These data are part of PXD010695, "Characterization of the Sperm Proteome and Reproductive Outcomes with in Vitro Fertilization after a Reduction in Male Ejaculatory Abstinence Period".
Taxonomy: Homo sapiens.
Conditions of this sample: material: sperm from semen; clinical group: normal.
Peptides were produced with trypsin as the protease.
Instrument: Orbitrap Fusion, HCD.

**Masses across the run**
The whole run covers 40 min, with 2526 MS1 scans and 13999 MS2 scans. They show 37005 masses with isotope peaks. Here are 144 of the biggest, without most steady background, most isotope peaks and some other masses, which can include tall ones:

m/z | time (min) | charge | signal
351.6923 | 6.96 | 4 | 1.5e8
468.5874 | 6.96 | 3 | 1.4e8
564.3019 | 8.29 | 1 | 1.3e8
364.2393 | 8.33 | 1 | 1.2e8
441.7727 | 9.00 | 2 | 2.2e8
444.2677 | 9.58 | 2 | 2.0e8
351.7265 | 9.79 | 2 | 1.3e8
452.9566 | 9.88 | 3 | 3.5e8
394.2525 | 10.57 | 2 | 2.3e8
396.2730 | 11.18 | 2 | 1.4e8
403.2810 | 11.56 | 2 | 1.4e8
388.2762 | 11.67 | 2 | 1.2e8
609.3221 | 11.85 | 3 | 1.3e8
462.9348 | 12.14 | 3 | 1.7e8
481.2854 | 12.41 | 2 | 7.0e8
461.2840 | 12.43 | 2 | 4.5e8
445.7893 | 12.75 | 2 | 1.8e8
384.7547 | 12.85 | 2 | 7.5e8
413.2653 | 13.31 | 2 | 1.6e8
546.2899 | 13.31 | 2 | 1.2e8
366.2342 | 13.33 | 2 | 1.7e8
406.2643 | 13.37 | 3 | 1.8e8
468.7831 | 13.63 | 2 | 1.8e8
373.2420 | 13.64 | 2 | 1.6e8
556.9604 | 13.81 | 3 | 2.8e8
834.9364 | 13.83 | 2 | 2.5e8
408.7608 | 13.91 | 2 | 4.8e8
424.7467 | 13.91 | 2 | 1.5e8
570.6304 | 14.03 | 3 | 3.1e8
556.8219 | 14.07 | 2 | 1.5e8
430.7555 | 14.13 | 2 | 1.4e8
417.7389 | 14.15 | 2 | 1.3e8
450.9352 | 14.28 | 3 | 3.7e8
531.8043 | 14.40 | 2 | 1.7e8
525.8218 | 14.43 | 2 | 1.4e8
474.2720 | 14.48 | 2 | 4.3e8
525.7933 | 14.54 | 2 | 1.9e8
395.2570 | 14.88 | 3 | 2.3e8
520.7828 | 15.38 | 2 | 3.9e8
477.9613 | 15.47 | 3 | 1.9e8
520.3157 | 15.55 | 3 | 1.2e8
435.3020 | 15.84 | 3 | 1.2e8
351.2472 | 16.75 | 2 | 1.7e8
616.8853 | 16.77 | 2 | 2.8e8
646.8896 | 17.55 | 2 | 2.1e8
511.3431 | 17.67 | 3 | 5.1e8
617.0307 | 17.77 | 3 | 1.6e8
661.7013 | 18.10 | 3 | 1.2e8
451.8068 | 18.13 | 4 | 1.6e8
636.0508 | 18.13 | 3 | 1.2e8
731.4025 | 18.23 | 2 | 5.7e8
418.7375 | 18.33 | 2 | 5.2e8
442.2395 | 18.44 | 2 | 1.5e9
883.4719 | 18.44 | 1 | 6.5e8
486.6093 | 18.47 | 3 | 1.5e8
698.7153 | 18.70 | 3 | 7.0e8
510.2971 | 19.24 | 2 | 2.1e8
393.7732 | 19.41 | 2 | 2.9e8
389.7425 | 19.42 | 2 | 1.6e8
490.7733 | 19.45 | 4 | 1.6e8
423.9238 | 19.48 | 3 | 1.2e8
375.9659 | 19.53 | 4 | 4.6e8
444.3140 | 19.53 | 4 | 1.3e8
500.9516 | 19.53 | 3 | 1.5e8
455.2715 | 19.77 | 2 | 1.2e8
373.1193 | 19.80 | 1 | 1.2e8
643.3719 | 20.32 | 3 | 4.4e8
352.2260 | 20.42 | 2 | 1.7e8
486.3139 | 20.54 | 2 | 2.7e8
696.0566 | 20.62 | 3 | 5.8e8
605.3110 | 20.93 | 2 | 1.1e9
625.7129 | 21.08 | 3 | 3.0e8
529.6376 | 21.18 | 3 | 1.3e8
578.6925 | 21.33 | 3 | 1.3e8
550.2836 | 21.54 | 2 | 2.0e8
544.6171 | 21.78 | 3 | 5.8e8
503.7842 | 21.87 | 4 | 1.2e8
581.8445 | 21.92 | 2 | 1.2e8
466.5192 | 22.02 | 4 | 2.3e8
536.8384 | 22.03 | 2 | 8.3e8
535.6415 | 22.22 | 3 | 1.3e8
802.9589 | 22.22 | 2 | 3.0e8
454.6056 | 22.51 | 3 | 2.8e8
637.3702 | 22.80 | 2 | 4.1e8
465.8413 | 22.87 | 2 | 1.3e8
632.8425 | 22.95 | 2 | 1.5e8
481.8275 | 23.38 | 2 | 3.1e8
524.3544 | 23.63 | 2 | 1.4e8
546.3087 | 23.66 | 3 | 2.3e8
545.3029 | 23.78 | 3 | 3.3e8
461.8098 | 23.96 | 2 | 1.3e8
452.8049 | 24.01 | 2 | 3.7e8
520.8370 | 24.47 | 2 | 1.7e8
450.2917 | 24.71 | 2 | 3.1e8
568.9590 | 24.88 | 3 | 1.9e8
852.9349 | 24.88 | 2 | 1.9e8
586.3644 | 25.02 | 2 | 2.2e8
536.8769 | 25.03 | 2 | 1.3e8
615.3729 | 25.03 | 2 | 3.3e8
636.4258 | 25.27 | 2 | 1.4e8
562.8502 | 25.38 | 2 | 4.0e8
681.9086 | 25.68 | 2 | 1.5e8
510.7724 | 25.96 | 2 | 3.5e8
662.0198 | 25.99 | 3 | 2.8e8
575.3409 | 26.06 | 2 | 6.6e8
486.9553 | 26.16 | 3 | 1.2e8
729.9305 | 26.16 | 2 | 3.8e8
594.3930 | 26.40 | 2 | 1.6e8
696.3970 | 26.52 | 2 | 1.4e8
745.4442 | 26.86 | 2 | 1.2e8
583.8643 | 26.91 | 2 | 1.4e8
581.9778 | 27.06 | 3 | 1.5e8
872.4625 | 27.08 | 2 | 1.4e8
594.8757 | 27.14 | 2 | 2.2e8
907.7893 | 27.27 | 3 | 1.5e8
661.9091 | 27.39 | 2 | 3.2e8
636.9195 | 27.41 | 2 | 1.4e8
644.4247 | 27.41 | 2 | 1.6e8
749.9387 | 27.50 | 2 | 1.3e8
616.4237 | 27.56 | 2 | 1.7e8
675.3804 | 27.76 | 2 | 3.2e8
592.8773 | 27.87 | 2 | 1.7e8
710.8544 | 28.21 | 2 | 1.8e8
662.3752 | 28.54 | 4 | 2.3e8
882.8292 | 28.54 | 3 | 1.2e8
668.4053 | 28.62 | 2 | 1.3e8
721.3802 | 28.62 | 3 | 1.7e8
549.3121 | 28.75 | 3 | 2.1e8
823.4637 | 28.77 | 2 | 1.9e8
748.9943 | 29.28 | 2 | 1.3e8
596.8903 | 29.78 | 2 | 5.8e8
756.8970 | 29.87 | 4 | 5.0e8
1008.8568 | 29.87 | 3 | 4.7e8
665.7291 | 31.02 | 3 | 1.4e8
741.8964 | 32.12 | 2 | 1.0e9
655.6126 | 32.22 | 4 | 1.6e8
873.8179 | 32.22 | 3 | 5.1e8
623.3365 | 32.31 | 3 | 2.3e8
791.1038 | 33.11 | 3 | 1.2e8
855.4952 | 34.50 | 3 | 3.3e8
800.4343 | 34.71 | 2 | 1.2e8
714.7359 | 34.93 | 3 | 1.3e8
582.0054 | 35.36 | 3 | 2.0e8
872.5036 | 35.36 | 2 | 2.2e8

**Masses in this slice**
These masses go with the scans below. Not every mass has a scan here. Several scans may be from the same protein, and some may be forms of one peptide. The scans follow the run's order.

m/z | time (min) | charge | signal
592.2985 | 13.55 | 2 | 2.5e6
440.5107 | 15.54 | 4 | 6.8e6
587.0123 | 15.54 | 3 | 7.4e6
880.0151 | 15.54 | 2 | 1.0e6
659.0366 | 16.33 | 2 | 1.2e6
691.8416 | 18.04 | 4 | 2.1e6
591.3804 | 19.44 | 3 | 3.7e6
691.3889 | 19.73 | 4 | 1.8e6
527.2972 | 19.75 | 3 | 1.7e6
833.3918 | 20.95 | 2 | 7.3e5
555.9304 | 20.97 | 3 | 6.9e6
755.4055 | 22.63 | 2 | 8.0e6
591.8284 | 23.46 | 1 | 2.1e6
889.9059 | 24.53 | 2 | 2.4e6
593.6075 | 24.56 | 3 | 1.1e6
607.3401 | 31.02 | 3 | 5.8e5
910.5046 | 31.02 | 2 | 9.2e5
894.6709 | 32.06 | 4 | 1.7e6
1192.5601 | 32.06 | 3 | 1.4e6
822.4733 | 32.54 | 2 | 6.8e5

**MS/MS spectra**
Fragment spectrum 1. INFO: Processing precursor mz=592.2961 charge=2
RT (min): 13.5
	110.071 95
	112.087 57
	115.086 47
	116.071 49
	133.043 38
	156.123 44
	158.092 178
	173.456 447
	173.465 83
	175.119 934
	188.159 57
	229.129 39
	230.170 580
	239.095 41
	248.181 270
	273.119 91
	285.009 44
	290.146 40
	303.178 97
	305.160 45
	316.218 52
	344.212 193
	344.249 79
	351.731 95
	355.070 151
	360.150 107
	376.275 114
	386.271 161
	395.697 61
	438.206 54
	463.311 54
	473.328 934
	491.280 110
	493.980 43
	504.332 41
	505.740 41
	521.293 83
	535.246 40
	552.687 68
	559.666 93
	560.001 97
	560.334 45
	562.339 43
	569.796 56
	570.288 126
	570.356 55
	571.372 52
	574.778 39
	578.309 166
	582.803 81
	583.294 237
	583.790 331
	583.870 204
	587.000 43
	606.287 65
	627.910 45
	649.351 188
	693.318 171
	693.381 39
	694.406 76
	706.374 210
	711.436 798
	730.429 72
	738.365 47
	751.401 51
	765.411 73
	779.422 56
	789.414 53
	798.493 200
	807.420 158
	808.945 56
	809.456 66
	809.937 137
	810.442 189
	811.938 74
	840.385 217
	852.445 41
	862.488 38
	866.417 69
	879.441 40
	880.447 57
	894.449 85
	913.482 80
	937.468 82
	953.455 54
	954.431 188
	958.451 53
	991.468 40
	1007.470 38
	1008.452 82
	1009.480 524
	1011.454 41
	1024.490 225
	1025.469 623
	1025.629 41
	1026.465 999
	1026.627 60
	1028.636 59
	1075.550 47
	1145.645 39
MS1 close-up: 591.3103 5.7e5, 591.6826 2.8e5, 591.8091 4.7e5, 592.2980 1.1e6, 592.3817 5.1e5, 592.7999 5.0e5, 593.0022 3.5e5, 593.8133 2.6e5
Putative IDs:
1. (+229.16)-NFSAGTSDR [fairly confident, 90%]
Source protein: Inositol-tetrakisphosphate 1-kinase (ITPK1, Q13572)
Fragment annotation:
mz,ion
175.119,y1
230.170,tag ion
1009.480,b8
583.790,precursor-NH3++
583.294,precursor-H2O++
840.385,y8
706.374,b5
344.212,b1
649.351,b4
158.092,y1-NH3
693.318,y7
578.309,b3
807.420,b6
491.280,b2
360.150,y3-NH3
273.119,y2-NH3
894.449,b7
606.287,y6
112.087,immonium R-NH3
779.422,a6
789.414,b6-H2O
316.218,a1
991.468,b8-H2O
290.146,y2
535.246,y5

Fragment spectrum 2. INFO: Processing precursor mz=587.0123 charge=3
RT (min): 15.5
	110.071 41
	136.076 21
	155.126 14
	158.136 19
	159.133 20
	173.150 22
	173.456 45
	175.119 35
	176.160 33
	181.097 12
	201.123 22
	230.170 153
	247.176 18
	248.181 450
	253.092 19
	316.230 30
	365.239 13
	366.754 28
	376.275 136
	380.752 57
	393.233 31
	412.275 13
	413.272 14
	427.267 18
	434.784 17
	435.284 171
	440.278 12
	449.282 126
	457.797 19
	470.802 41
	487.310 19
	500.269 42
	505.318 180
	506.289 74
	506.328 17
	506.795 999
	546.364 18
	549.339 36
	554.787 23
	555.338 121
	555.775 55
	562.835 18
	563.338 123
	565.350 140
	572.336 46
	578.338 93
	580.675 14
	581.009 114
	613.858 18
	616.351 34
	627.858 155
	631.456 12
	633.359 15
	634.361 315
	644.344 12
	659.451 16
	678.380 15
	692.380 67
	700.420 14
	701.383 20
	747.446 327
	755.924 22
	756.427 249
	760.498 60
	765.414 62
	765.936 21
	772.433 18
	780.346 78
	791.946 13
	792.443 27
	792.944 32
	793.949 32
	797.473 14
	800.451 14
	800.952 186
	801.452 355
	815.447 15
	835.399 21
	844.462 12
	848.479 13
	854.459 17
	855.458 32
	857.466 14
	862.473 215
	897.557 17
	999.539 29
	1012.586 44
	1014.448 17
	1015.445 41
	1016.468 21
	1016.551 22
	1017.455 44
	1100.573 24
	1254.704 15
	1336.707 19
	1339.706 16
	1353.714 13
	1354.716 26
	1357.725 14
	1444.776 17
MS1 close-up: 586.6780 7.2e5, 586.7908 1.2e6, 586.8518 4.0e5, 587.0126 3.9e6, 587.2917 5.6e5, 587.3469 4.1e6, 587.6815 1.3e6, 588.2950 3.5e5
Putative IDs:
1. (+229.16)-SVPVATVELEEK(+229.16) [fairly confident, 90%]
Source protein: RNA polymerase II elongation factor ELL3 (ELL3, Q9HB65)
Fragment annotation:
mz,ion
747.446,y4
634.361,y3
505.318,y2
230.170,tag ion
376.275,y1
581.009,precursor-H2O+++
1012.586,b8
616.351,y3-H2O
487.310,y2-H2O
1254.704,b10

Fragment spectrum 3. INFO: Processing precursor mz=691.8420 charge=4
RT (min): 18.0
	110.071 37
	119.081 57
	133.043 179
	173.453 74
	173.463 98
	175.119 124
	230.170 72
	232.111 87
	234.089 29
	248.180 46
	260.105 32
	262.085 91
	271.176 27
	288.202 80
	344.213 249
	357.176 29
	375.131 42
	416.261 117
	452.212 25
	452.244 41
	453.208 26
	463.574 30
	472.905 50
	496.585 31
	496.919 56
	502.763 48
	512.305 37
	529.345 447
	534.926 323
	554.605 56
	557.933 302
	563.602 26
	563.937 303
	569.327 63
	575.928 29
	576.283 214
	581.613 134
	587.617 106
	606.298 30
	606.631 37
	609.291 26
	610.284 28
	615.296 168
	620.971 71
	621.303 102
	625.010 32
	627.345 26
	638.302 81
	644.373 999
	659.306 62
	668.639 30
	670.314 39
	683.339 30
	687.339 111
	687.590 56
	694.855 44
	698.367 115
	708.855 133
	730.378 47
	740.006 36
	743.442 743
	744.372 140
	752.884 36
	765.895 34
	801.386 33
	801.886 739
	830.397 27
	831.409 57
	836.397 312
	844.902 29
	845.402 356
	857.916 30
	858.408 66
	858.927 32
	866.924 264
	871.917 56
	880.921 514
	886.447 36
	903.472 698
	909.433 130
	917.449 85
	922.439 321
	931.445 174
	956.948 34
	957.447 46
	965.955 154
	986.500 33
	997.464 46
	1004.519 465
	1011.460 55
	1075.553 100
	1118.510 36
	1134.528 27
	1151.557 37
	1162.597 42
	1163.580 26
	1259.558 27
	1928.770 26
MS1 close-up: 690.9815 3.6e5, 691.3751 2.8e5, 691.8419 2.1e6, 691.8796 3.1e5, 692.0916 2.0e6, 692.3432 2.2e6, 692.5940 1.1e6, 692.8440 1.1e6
Putative IDs:
1. (+229.16)-NPAGEC(+57.02)HRPPAADSATC(+57.02)VDLQLR [confident, 99%]
Source protein: Carboxypeptidase Z (CPZ, Q66K79)
Fragment annotation:
mz,ion
644.373,y5
743.442,y6
801.886,b13++
903.472,y7
880.921,b15++
1004.519,y8
529.345,y4
845.402,b14++
534.926,b13+++
922.439,b16-H2O++
836.397,b14-H2O++
563.937,b14+++
344.213,b1
576.283,b8++
133.043,immonium C(cam)
931.445,b16++
744.372,b12++
708.855,b11++
175.119,y1
416.261,y3
698.367,b5
687.339,precursor-H2O++++
587.617,b15+++
621.303,b16+++
1075.553,y9
262.085,internal TC(+57.02)
232.111,internal C(+57.02)V-CO
288.202,y2
230.170,tag ion
569.327,b4
687.590,precursor-NH3++++
871.917,b15-H2O++
496.919,b12+++ 13C
1011.460,b17++
472.905,b11+++
502.763,y8++
1162.597,y10
375.131,internal C(+57.02)VD
452.244,y7++
512.305,b3
1151.557,b8
110.071,immonium H
1118.510,b19++
886.447,y7-NH3
986.500,y8-H2O
260.105,internal C(+57.02)V
496.585,b12+++
234.089,internal TC(+57.02)-CO
357.176,internal DLQ
271.176,y2-NH3
1134.528,b8-NH3
627.345,y5-NH3
452.212,internal PPAAD

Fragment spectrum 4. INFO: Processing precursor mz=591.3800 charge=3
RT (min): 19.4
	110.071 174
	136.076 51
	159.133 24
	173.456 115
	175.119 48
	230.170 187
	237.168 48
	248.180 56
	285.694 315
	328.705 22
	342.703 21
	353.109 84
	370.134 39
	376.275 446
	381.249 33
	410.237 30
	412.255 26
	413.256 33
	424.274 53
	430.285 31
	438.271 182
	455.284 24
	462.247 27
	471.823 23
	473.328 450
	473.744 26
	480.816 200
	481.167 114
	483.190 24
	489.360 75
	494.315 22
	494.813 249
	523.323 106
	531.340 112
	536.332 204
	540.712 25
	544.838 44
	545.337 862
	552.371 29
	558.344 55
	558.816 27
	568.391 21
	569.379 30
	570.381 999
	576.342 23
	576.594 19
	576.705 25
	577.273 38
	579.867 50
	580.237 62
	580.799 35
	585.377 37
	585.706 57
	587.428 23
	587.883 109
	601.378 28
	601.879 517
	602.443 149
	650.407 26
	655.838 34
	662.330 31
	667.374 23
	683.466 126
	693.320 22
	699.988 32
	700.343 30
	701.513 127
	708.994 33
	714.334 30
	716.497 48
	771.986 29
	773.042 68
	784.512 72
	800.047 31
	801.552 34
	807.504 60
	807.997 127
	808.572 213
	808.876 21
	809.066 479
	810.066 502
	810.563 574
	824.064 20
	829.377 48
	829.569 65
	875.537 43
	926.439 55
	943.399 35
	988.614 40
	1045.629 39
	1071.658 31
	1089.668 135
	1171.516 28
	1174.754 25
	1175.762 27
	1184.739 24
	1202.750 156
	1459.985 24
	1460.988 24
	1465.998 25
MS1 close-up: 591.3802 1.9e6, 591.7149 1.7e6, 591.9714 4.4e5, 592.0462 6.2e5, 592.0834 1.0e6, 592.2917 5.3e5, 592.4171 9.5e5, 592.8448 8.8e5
Putative IDs:
1. (+229.16)-K(+229.16)SSNLTLPPK(+229.16) [confident, 99%]
Source protein: Tripeptidyl-peptidase 2 (TPP2, P29144)
Fragment annotation:
mz,ion
570.381,y3
545.337,b6++
601.879,b7++
473.328,y2
376.275,y1
285.694,y3++
494.813,b5++
536.332,b6-H2O++
230.170,tag ion
438.271,b4++
1202.750,b7
1089.668,b6
683.466,y4
784.512,y5
585.706,precursor-NH3+++
237.168,y2++
875.537,b4
988.614,b5
585.377,precursor-H2O+++
381.249,b3++
1071.658,b6-H2O
552.371,y3-H2O
1175.762,a7 13C
650.407,b8++
1174.754,a7
1184.739,b7-H2O
587.428,b1

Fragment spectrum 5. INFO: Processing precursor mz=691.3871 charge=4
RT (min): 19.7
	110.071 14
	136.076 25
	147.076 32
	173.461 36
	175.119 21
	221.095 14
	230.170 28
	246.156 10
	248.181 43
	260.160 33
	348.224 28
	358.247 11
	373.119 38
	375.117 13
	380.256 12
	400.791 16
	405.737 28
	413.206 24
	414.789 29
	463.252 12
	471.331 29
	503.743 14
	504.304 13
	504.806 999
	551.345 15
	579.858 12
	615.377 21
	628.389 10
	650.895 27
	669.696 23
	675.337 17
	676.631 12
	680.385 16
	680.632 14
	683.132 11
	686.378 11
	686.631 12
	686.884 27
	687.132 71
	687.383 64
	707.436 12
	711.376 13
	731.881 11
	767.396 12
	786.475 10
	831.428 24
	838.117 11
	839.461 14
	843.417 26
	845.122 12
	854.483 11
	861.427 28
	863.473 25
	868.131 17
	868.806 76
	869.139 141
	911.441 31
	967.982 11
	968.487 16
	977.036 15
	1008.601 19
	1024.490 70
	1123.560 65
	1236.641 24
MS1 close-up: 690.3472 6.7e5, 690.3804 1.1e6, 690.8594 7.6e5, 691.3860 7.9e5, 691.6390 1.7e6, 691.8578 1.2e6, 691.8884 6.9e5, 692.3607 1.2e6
Putative IDs:
1. (+229.16)-K(+229.16)QLLC(+57.02)GAAIGTHEDDK(+229.16)YR [confident, 99%]
Source protein: Inosine-5'-monophosphate dehydrogenase 2 (IMPDH2, P12268)
Fragment annotation:
mz,ion
687.132,precursor-NH3++++
687.383,precursor-NH3++++ 13C
911.441,y14++
471.331,b4++
414.789,b3++
348.224,y3++
405.737,y4++
230.170,tag ion
650.895,b8++
686.884,precursor-H2O++++
863.473,b17+++
136.076,immonium Y
831.428,y13++
175.119,y1
615.377,b7++
675.337,y9++
968.487,y15++ 13C
551.345,b5++
977.036,b14++
110.071,immonium H
579.858,b6++
463.252,y5++
707.436,b9++
767.396,y11++
358.247,b2++
731.881,y10++
967.982,y15++
786.475,b11++

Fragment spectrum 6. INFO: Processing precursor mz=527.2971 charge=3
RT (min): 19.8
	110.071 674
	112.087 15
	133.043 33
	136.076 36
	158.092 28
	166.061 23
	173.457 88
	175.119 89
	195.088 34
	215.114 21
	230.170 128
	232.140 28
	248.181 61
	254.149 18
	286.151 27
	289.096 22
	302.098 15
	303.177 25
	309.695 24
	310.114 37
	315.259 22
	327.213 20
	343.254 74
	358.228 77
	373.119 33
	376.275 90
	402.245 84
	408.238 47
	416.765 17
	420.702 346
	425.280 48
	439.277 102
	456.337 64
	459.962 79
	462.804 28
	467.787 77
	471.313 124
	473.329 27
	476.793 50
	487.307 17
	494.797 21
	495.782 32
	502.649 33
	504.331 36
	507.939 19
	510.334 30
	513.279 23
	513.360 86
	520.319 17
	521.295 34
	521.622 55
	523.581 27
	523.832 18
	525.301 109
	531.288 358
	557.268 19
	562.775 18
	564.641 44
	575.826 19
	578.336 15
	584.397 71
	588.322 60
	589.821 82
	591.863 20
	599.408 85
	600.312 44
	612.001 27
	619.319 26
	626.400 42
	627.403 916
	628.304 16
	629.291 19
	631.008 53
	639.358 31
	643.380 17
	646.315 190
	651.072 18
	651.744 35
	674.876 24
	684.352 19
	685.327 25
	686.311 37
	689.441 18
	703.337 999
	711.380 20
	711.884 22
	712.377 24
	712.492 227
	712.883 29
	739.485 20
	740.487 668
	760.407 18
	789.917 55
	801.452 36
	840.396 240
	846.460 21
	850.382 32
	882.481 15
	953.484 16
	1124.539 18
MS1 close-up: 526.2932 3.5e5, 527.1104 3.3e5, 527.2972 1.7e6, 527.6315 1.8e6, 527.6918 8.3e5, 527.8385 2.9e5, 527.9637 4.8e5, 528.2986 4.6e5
Putative IDs:
1. (+229.16)-LIGNIHGN(+0.98)EVAGR [confident, 99%]
Source protein: Carboxypeptidase Z (CPZ, Q66K79)
Fragment annotation:
mz,ion
703.337,y7
627.403,b4
110.071,immonium H
740.487,b5
531.288,y5
420.702,y8++
840.396,y8
712.492,a5
646.315,y6
230.170,tag ion
525.301,b8++
439.277,b6++
175.119,y1
513.360,b3
599.408,a4
402.245,y4
589.821,b9++
467.787,b7++
343.254,b1
456.337,b2
521.622,precursor-NH3+++
310.114,internal HGN(+0.98)
686.311,y7-NH3
521.295,precursor-H2O+++
195.088,internal HG
639.358,b10++
158.092,y1-NH3
232.140,y2
286.151,y3-NH3
619.319,y12++
685.327,y7-H2O
303.177,y3
674.876,b11++
513.279,y5-H2O
315.259,a1
215.114,y2-NH3
629.291,y6-NH3
562.775,y11++
1124.539,y11
953.484,y9
628.304,y6-H2O
112.087,immonium R-NH3
302.098,internal GN(+0.98)E

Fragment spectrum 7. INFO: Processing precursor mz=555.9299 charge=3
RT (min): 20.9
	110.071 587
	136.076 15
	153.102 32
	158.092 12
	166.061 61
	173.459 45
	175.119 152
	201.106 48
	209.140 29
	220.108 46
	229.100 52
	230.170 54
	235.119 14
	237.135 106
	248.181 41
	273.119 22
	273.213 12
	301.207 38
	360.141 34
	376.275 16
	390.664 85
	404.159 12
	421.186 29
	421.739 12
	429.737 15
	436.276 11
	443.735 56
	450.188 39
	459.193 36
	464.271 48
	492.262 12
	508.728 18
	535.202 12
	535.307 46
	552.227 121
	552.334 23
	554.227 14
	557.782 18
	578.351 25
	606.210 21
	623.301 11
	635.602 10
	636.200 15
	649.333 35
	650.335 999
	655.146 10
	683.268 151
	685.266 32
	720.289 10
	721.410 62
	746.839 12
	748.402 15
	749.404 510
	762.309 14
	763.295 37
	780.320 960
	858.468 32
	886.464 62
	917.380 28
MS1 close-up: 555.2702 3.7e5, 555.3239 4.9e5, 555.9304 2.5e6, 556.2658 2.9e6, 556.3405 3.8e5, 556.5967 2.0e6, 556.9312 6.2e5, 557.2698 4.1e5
Putative IDs:
1. (+229.16)-AYADVHPMMMDR [confident, 99%]
Source protein: Carboxypeptidase Z (CPZ, Q66K79)
Fragment annotation:
mz,ion
650.335,b4
780.320,y6
110.071,immonium H
749.404,b5
175.119,y1
683.268,y5
552.227,y4
237.135,internal VH
390.664,y6++
886.464,b6
721.410,a5
443.735,b6++
230.170,tag ion
229.100,internal PM
201.106,internal PM-CO
464.271,b2
535.307,b3
450.188,y7-H2O++
301.207,b1
763.295,y6-NH3
459.193,y7++
360.141,internal PMM
858.468,a6
421.186,y3
209.140,internal VH-CO
917.380,y7
273.119,y2-NH3
606.210,internal PMMMD
557.782,b8++
508.728,y8++
136.076,immonium Y
762.309,y6-H2O
235.119,internal HP
404.159,y3-NH3
535.202,y4-NH3
158.092,y1-NH3
492.262,b7++
273.213,a1
623.301,b9++
436.276,a2

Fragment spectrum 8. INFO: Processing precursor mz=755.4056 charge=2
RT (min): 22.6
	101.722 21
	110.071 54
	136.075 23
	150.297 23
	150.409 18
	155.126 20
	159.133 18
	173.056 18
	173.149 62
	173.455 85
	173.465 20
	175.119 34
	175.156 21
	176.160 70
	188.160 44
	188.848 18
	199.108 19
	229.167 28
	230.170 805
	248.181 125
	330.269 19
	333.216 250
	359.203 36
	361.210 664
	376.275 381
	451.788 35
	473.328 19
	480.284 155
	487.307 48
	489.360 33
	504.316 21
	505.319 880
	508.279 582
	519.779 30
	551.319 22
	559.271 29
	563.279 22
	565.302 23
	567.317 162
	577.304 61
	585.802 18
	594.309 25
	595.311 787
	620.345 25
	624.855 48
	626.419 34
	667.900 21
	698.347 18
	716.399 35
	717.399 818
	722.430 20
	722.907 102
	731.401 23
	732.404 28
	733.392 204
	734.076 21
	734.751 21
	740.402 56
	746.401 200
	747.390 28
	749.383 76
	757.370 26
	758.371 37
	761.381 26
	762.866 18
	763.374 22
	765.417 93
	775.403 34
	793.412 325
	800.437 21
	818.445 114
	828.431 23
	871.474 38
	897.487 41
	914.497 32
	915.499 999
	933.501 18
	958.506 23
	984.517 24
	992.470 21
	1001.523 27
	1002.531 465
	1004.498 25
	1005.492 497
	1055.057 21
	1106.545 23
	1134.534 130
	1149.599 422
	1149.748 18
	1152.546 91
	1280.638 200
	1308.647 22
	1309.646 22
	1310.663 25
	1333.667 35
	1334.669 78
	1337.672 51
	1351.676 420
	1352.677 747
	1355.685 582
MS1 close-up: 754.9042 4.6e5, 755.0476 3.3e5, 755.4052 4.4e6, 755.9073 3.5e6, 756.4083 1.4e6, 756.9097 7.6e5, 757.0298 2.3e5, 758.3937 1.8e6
Putative IDs:
1. (+229.16)-MFSPTPDEK(+229.16) [confident, 99%]
Source protein: Carboxypeptidase Z (CPZ, Q66K79)
Fragment annotation:
mz,ion
915.499,y6
505.319,y2
717.399,y4
230.170,tag ion
595.311,b3
361.210,b1
508.279,b2
1005.492,b7
1002.531,y7
1149.599,y8
376.275,y1
793.412,b5
333.216,a1
746.401,precursor-H2O++
567.317,a3
480.284,a2
1134.534,b8
818.445,y5
765.417,a5
577.304,b3-H2O
487.307,y2-H2O
897.487,y6-H2O
359.203,y4++
775.403,b5-H2O
620.345,y3
984.517,y7-H2O
1106.545,a8
800.437,y5-H2O
199.108,internal PT

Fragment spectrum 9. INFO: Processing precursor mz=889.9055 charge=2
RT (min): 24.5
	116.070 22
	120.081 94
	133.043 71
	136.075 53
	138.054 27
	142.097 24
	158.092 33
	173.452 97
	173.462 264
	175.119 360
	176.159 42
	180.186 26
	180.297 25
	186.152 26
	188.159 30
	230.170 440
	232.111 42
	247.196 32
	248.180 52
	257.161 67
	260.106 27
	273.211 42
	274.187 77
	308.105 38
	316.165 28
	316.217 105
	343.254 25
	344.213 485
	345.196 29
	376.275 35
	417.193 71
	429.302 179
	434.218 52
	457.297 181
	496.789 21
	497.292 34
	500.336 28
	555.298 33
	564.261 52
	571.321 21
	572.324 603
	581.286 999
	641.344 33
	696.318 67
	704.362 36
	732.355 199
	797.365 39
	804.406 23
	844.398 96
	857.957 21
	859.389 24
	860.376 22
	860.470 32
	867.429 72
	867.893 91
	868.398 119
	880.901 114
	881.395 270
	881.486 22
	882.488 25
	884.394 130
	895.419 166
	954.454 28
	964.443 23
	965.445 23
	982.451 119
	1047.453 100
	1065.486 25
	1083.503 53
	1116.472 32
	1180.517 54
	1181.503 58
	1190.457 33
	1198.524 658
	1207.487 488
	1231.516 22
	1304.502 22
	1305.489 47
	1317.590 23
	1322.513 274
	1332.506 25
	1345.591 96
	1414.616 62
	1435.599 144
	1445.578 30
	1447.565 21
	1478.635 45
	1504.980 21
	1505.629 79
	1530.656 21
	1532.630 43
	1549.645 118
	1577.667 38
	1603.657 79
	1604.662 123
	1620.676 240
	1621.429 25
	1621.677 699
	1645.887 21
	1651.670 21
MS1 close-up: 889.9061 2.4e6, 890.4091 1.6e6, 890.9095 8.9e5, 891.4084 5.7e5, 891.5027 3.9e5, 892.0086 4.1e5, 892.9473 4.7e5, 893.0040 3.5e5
Putative IDs:
1. (+229.16)-NIDC(+57.02)YSTDFC(+57.02)VR [confident, 99%]
Source protein: Membrane-bound acylglycerophosphatidylinositol O-acyltransferase MBOAT7 (MBOAT7, Q96N66)
Fragment annotation:
mz,ion
581.286,y4
1198.524,b8
572.324,b3
1207.487,y9
344.213,b1
230.170,tag ion
175.119,y1
1322.513,y10
881.395,precursor-NH3++
732.355,b4
457.297,b2
429.302,a2
895.419,b5
1435.599,y11
884.394,y7
982.451,b6
880.901,precursor-H2O++
316.217,a1
1047.453,y8
1345.591,b9
120.081,immonium F
1505.629,b10
274.187,y2
867.429,a5
133.043,immonium C(cam)
417.193,y3-NH3
696.318,y5
257.161,y2-NH3
1181.503,b8-NH3
1180.517,b8-H2O
1083.503,b7
136.075,immonium Y
434.218,y3
564.261,y4-NH3
1305.489,y10-NH3
232.111,internal C(+57.02)V-CO
797.365,y6
308.105,internal FC(+57.02)
704.362,a4
158.092,y1-NH3
555.298,b3-NH3
1190.457,y9-NH3
954.454,a6
260.106,internal C(+57.02)V
1065.486,b7-H2O
1317.590,a9
965.445,b6-H2O 13C
964.443,b6-H2O
1304.502,y10-H2O

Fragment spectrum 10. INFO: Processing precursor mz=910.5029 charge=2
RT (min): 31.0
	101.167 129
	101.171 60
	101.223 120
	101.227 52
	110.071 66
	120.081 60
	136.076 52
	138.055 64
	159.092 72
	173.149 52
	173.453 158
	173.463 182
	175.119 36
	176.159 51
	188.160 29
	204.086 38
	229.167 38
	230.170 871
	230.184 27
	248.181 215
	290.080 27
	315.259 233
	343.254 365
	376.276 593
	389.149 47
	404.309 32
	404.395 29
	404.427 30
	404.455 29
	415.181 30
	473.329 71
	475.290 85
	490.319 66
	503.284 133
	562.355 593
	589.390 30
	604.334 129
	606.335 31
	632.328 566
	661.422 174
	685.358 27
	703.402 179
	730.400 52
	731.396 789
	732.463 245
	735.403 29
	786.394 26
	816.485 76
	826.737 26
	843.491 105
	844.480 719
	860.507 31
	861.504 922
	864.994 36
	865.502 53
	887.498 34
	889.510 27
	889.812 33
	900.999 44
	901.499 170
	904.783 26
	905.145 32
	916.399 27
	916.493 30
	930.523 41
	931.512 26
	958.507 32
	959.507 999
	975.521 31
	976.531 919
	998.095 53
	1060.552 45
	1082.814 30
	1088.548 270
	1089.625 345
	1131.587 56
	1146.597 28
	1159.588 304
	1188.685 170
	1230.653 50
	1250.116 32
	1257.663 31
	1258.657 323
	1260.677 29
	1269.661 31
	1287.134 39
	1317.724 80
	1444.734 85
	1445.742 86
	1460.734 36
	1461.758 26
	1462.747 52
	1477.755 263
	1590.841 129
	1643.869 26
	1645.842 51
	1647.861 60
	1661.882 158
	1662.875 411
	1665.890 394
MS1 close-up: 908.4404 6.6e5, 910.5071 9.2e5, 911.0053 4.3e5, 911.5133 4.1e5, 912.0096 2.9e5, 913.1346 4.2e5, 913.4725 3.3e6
Putative IDs:
1. (+229.16)-IC(+57.02)EVIN(+0.98)EAVWK(+229.16) [confident, 99%]
Source protein: Tripeptidyl-peptidase 2 (TPP2, P29144)
Fragment annotation:
mz,ion
959.507,b6
861.504,y5
976.531,y6
230.170,tag ion
731.396,b4
844.480,b5
562.355,y2
376.276,y1
632.328,b3
343.254,b1
1258.657,b9
1159.588,b8
1088.548,b7
1477.755,y10
732.463,y4
315.259,a1
703.402,a4
661.422,y3
1188.685,y8
901.499,precursor-H2O++
503.284,b2
604.334,a3
843.491,y5-H2O
1445.742,b10 13C
1444.734,b10
475.290,a2
1317.724,y9
816.485,a5
159.092,immonium W
1131.587,a8
1230.653,a9
389.149,internal C(+57.02)EV
1060.552,a7
1460.734,y10-NH3
415.181,internal N(+0.98)EAV
290.080,internal C(+57.02)E
931.512,a6

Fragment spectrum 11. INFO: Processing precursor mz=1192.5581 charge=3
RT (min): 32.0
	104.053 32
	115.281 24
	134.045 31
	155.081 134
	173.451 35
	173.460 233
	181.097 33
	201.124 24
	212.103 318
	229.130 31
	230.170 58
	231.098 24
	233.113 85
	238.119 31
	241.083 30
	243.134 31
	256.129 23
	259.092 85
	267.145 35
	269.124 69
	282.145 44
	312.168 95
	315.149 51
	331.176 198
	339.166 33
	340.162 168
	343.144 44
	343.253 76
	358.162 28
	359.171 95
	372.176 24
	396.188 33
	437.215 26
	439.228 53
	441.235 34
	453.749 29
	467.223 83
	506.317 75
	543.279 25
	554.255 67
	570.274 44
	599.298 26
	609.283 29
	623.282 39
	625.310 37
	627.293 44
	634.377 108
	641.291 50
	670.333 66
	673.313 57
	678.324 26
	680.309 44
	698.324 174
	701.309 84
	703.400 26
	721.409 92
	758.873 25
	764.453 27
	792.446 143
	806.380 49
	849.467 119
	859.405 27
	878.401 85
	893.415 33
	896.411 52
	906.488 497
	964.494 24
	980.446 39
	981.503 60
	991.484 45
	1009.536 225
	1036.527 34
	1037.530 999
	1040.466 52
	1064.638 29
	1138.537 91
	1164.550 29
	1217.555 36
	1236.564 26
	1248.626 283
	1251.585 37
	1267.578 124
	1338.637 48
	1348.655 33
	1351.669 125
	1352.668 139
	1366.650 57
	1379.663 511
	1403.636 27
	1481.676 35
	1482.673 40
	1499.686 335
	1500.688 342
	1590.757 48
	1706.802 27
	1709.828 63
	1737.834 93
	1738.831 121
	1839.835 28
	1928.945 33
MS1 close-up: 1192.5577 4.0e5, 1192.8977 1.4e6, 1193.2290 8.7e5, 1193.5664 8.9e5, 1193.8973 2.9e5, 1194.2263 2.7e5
Putative IDs:
1. (+229.16)-LYQSAGGMPGGMPGGFPGGGAPPSGGASSGPTIEEVD [fairly confident, 90%]
Source protein: Heat shock cognate 71 kDa protein (HSPA8, P11142)
Fragment annotation:
mz,ion
1037.530,b8
1379.663,b12
906.488,b7
1500.688,y16 13C
1499.686,y16
212.103,internal PGG
1248.626,b11
1009.536,a8
340.162,internal PGGGA
792.446,b5
1352.668,a12 13C
155.081,internal PG
1351.669,a12
1738.831,b16 13C
849.467,b6
634.377,b3
359.171,internal PGGF
1737.834,b16
721.409,b4
233.113,y2
259.092,internal EE
467.223,internal PPSGGA
343.253,b1
506.317,b2
269.124,internal PGGG
1709.828,a16
230.170,tag ion
1590.757,b15
282.145,internal PPS
343.144,internal GGMP
570.274,internal PTIEE
1482.673,y16-H2O 13C
1481.676,y16-H2O
441.235,internal PTIE
339.166,internal PPSG
396.188,internal PPSGG
104.053,immonium M
134.045,y1
243.134,internal IE
238.119,internal GPT-H2O
241.083,internal EE-H2O
358.162,internal EEV
859.405,y8
764.453,a5
437.215,internal PGGGAP
703.400,b4-H2O
231.098,internal EE-CO
372.176,internal IEE
256.129,internal GPT

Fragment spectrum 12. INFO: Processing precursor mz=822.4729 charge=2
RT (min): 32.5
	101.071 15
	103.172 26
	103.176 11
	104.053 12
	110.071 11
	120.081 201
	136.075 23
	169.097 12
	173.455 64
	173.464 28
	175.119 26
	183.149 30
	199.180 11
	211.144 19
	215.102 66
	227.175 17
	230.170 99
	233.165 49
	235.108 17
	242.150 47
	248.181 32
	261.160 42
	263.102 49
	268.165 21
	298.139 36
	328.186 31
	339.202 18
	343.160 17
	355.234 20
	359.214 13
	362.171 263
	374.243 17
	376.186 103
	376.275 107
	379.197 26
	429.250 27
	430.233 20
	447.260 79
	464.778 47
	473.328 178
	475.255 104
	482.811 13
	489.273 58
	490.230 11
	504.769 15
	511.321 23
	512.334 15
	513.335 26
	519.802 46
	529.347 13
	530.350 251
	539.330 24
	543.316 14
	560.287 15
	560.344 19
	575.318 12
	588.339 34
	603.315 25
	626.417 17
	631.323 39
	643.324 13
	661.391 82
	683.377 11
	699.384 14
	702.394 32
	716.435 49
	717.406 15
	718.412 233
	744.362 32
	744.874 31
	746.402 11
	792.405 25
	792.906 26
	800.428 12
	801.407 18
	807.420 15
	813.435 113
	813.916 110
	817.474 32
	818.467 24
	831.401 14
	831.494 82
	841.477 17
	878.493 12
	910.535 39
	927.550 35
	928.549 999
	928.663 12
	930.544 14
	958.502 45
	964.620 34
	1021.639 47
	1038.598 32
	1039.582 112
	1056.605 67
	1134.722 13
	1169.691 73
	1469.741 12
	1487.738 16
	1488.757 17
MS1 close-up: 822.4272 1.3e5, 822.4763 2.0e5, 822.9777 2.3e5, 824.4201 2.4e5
Putative IDs:
1. VDFILQPLGMGPK(+229.16) [confident, 99%]
Source protein: Carboxypeptidase Z (CPZ, Q66K79)
Fragment annotation:
mz,ion
928.549,y7
362.171,b3
530.350,y3
718.412,y5
120.081,immonium F
473.328,y2
1039.582,y8-NH3
376.275,y1
475.255,b4
376.186,internal DFI
230.170,tag ion
831.494,y6
661.391,y4
447.260,a4
1169.691,y9
1056.605,y8
215.102,b2
489.273,internal DFIL
233.165,internal FI-CO
263.102,internal DF
464.778,y7++
242.150,internal LQ
261.160,internal FI
588.339,b5
183.149,internal PL-CO
268.165,internal PLG
355.234,internal ILQ
560.344,a5
211.144,internal PL
339.202,internal LQP
227.175,internal IL
235.108,internal DF-CO
374.243,internal FIL
101.071,immonium Q
104.053,immonium M
199.180,internal IL-CO

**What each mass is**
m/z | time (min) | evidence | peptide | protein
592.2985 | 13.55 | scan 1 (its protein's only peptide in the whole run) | (+229.16)-NFSAGTSDR | ITPK1 (rests on one peptide)
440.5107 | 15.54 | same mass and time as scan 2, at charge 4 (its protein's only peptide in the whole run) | (+229.16)-SVPVATVELEEK(+229.16) | ELL3 (rests on one peptide)
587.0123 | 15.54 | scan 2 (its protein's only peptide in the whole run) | (+229.16)-SVPVATVELEEK(+229.16) | ELL3 (rests on one peptide)
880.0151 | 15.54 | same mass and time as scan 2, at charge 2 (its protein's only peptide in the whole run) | (+229.16)-SVPVATVELEEK(+229.16) | ELL3 (rests on one peptide)
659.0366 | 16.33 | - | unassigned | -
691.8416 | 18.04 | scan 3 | (+229.16)-NPAGEC(+57.02)HRPPAADSATC(+57.02)VDLQLR | CPZ
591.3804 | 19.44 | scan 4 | (+229.16)-K(+229.16)SSNLTLPPK(+229.16) | TPP2
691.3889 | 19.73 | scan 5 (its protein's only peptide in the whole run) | (+229.16)-K(+229.16)QLLC(+57.02)GAAIGTHEDDK(+229.16)YR | IMPDH2 (rests on one peptide)
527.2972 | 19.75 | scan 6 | (+229.16)-LIGNIHGN(+0.98)EVAGR | CPZ
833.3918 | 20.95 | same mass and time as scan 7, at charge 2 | (+229.16)-AYADVHPMMMDR | CPZ
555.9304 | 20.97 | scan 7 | (+229.16)-AYADVHPMMMDR | CPZ
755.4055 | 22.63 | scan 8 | (+229.16)-MFSPTPDEK(+229.16) | CPZ
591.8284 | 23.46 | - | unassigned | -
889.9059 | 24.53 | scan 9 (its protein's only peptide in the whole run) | (+229.16)-NIDC(+57.02)YSTDFC(+57.02)VR | MBOAT7 (rests on one peptide)
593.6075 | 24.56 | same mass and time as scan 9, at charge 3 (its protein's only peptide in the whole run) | (+229.16)-NIDC(+57.02)YSTDFC(+57.02)VR | MBOAT7 (rests on one peptide)
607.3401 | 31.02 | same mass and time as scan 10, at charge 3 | (+229.16)-IC(+57.02)EVIN(+0.98)EAVWK(+229.16) | TPP2
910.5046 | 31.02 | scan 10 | (+229.16)-IC(+57.02)EVIN(+0.98)EAVWK(+229.16) | TPP2
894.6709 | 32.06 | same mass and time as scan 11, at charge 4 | (+229.16)-LYQSAGGMPGGMPGGFPGGGAPPSGGASSGPTIEEVD | HSPA8
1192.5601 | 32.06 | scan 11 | (+229.16)-LYQSAGGMPGGMPGGFPGGGAPPSGGASSGPTIEEVD | HSPA8
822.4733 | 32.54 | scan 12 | VDFILQPLGMGPK(+229.16) | CPZ

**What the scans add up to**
- Scans 3, 6, 7, 8 and 12: 5 peptides of Carboxypeptidase Z (CPZ, Q66K79). These scans cover residues 27-49, 243-255, 401-409, 417-428 and 577-589 of its 652 residues.
- Scans 4 and 10: 2 peptides of Tripeptidyl-peptidase 2 (TPP2, P29144). These scans cover residues 341-351 and 935-944 of its 1249 residues.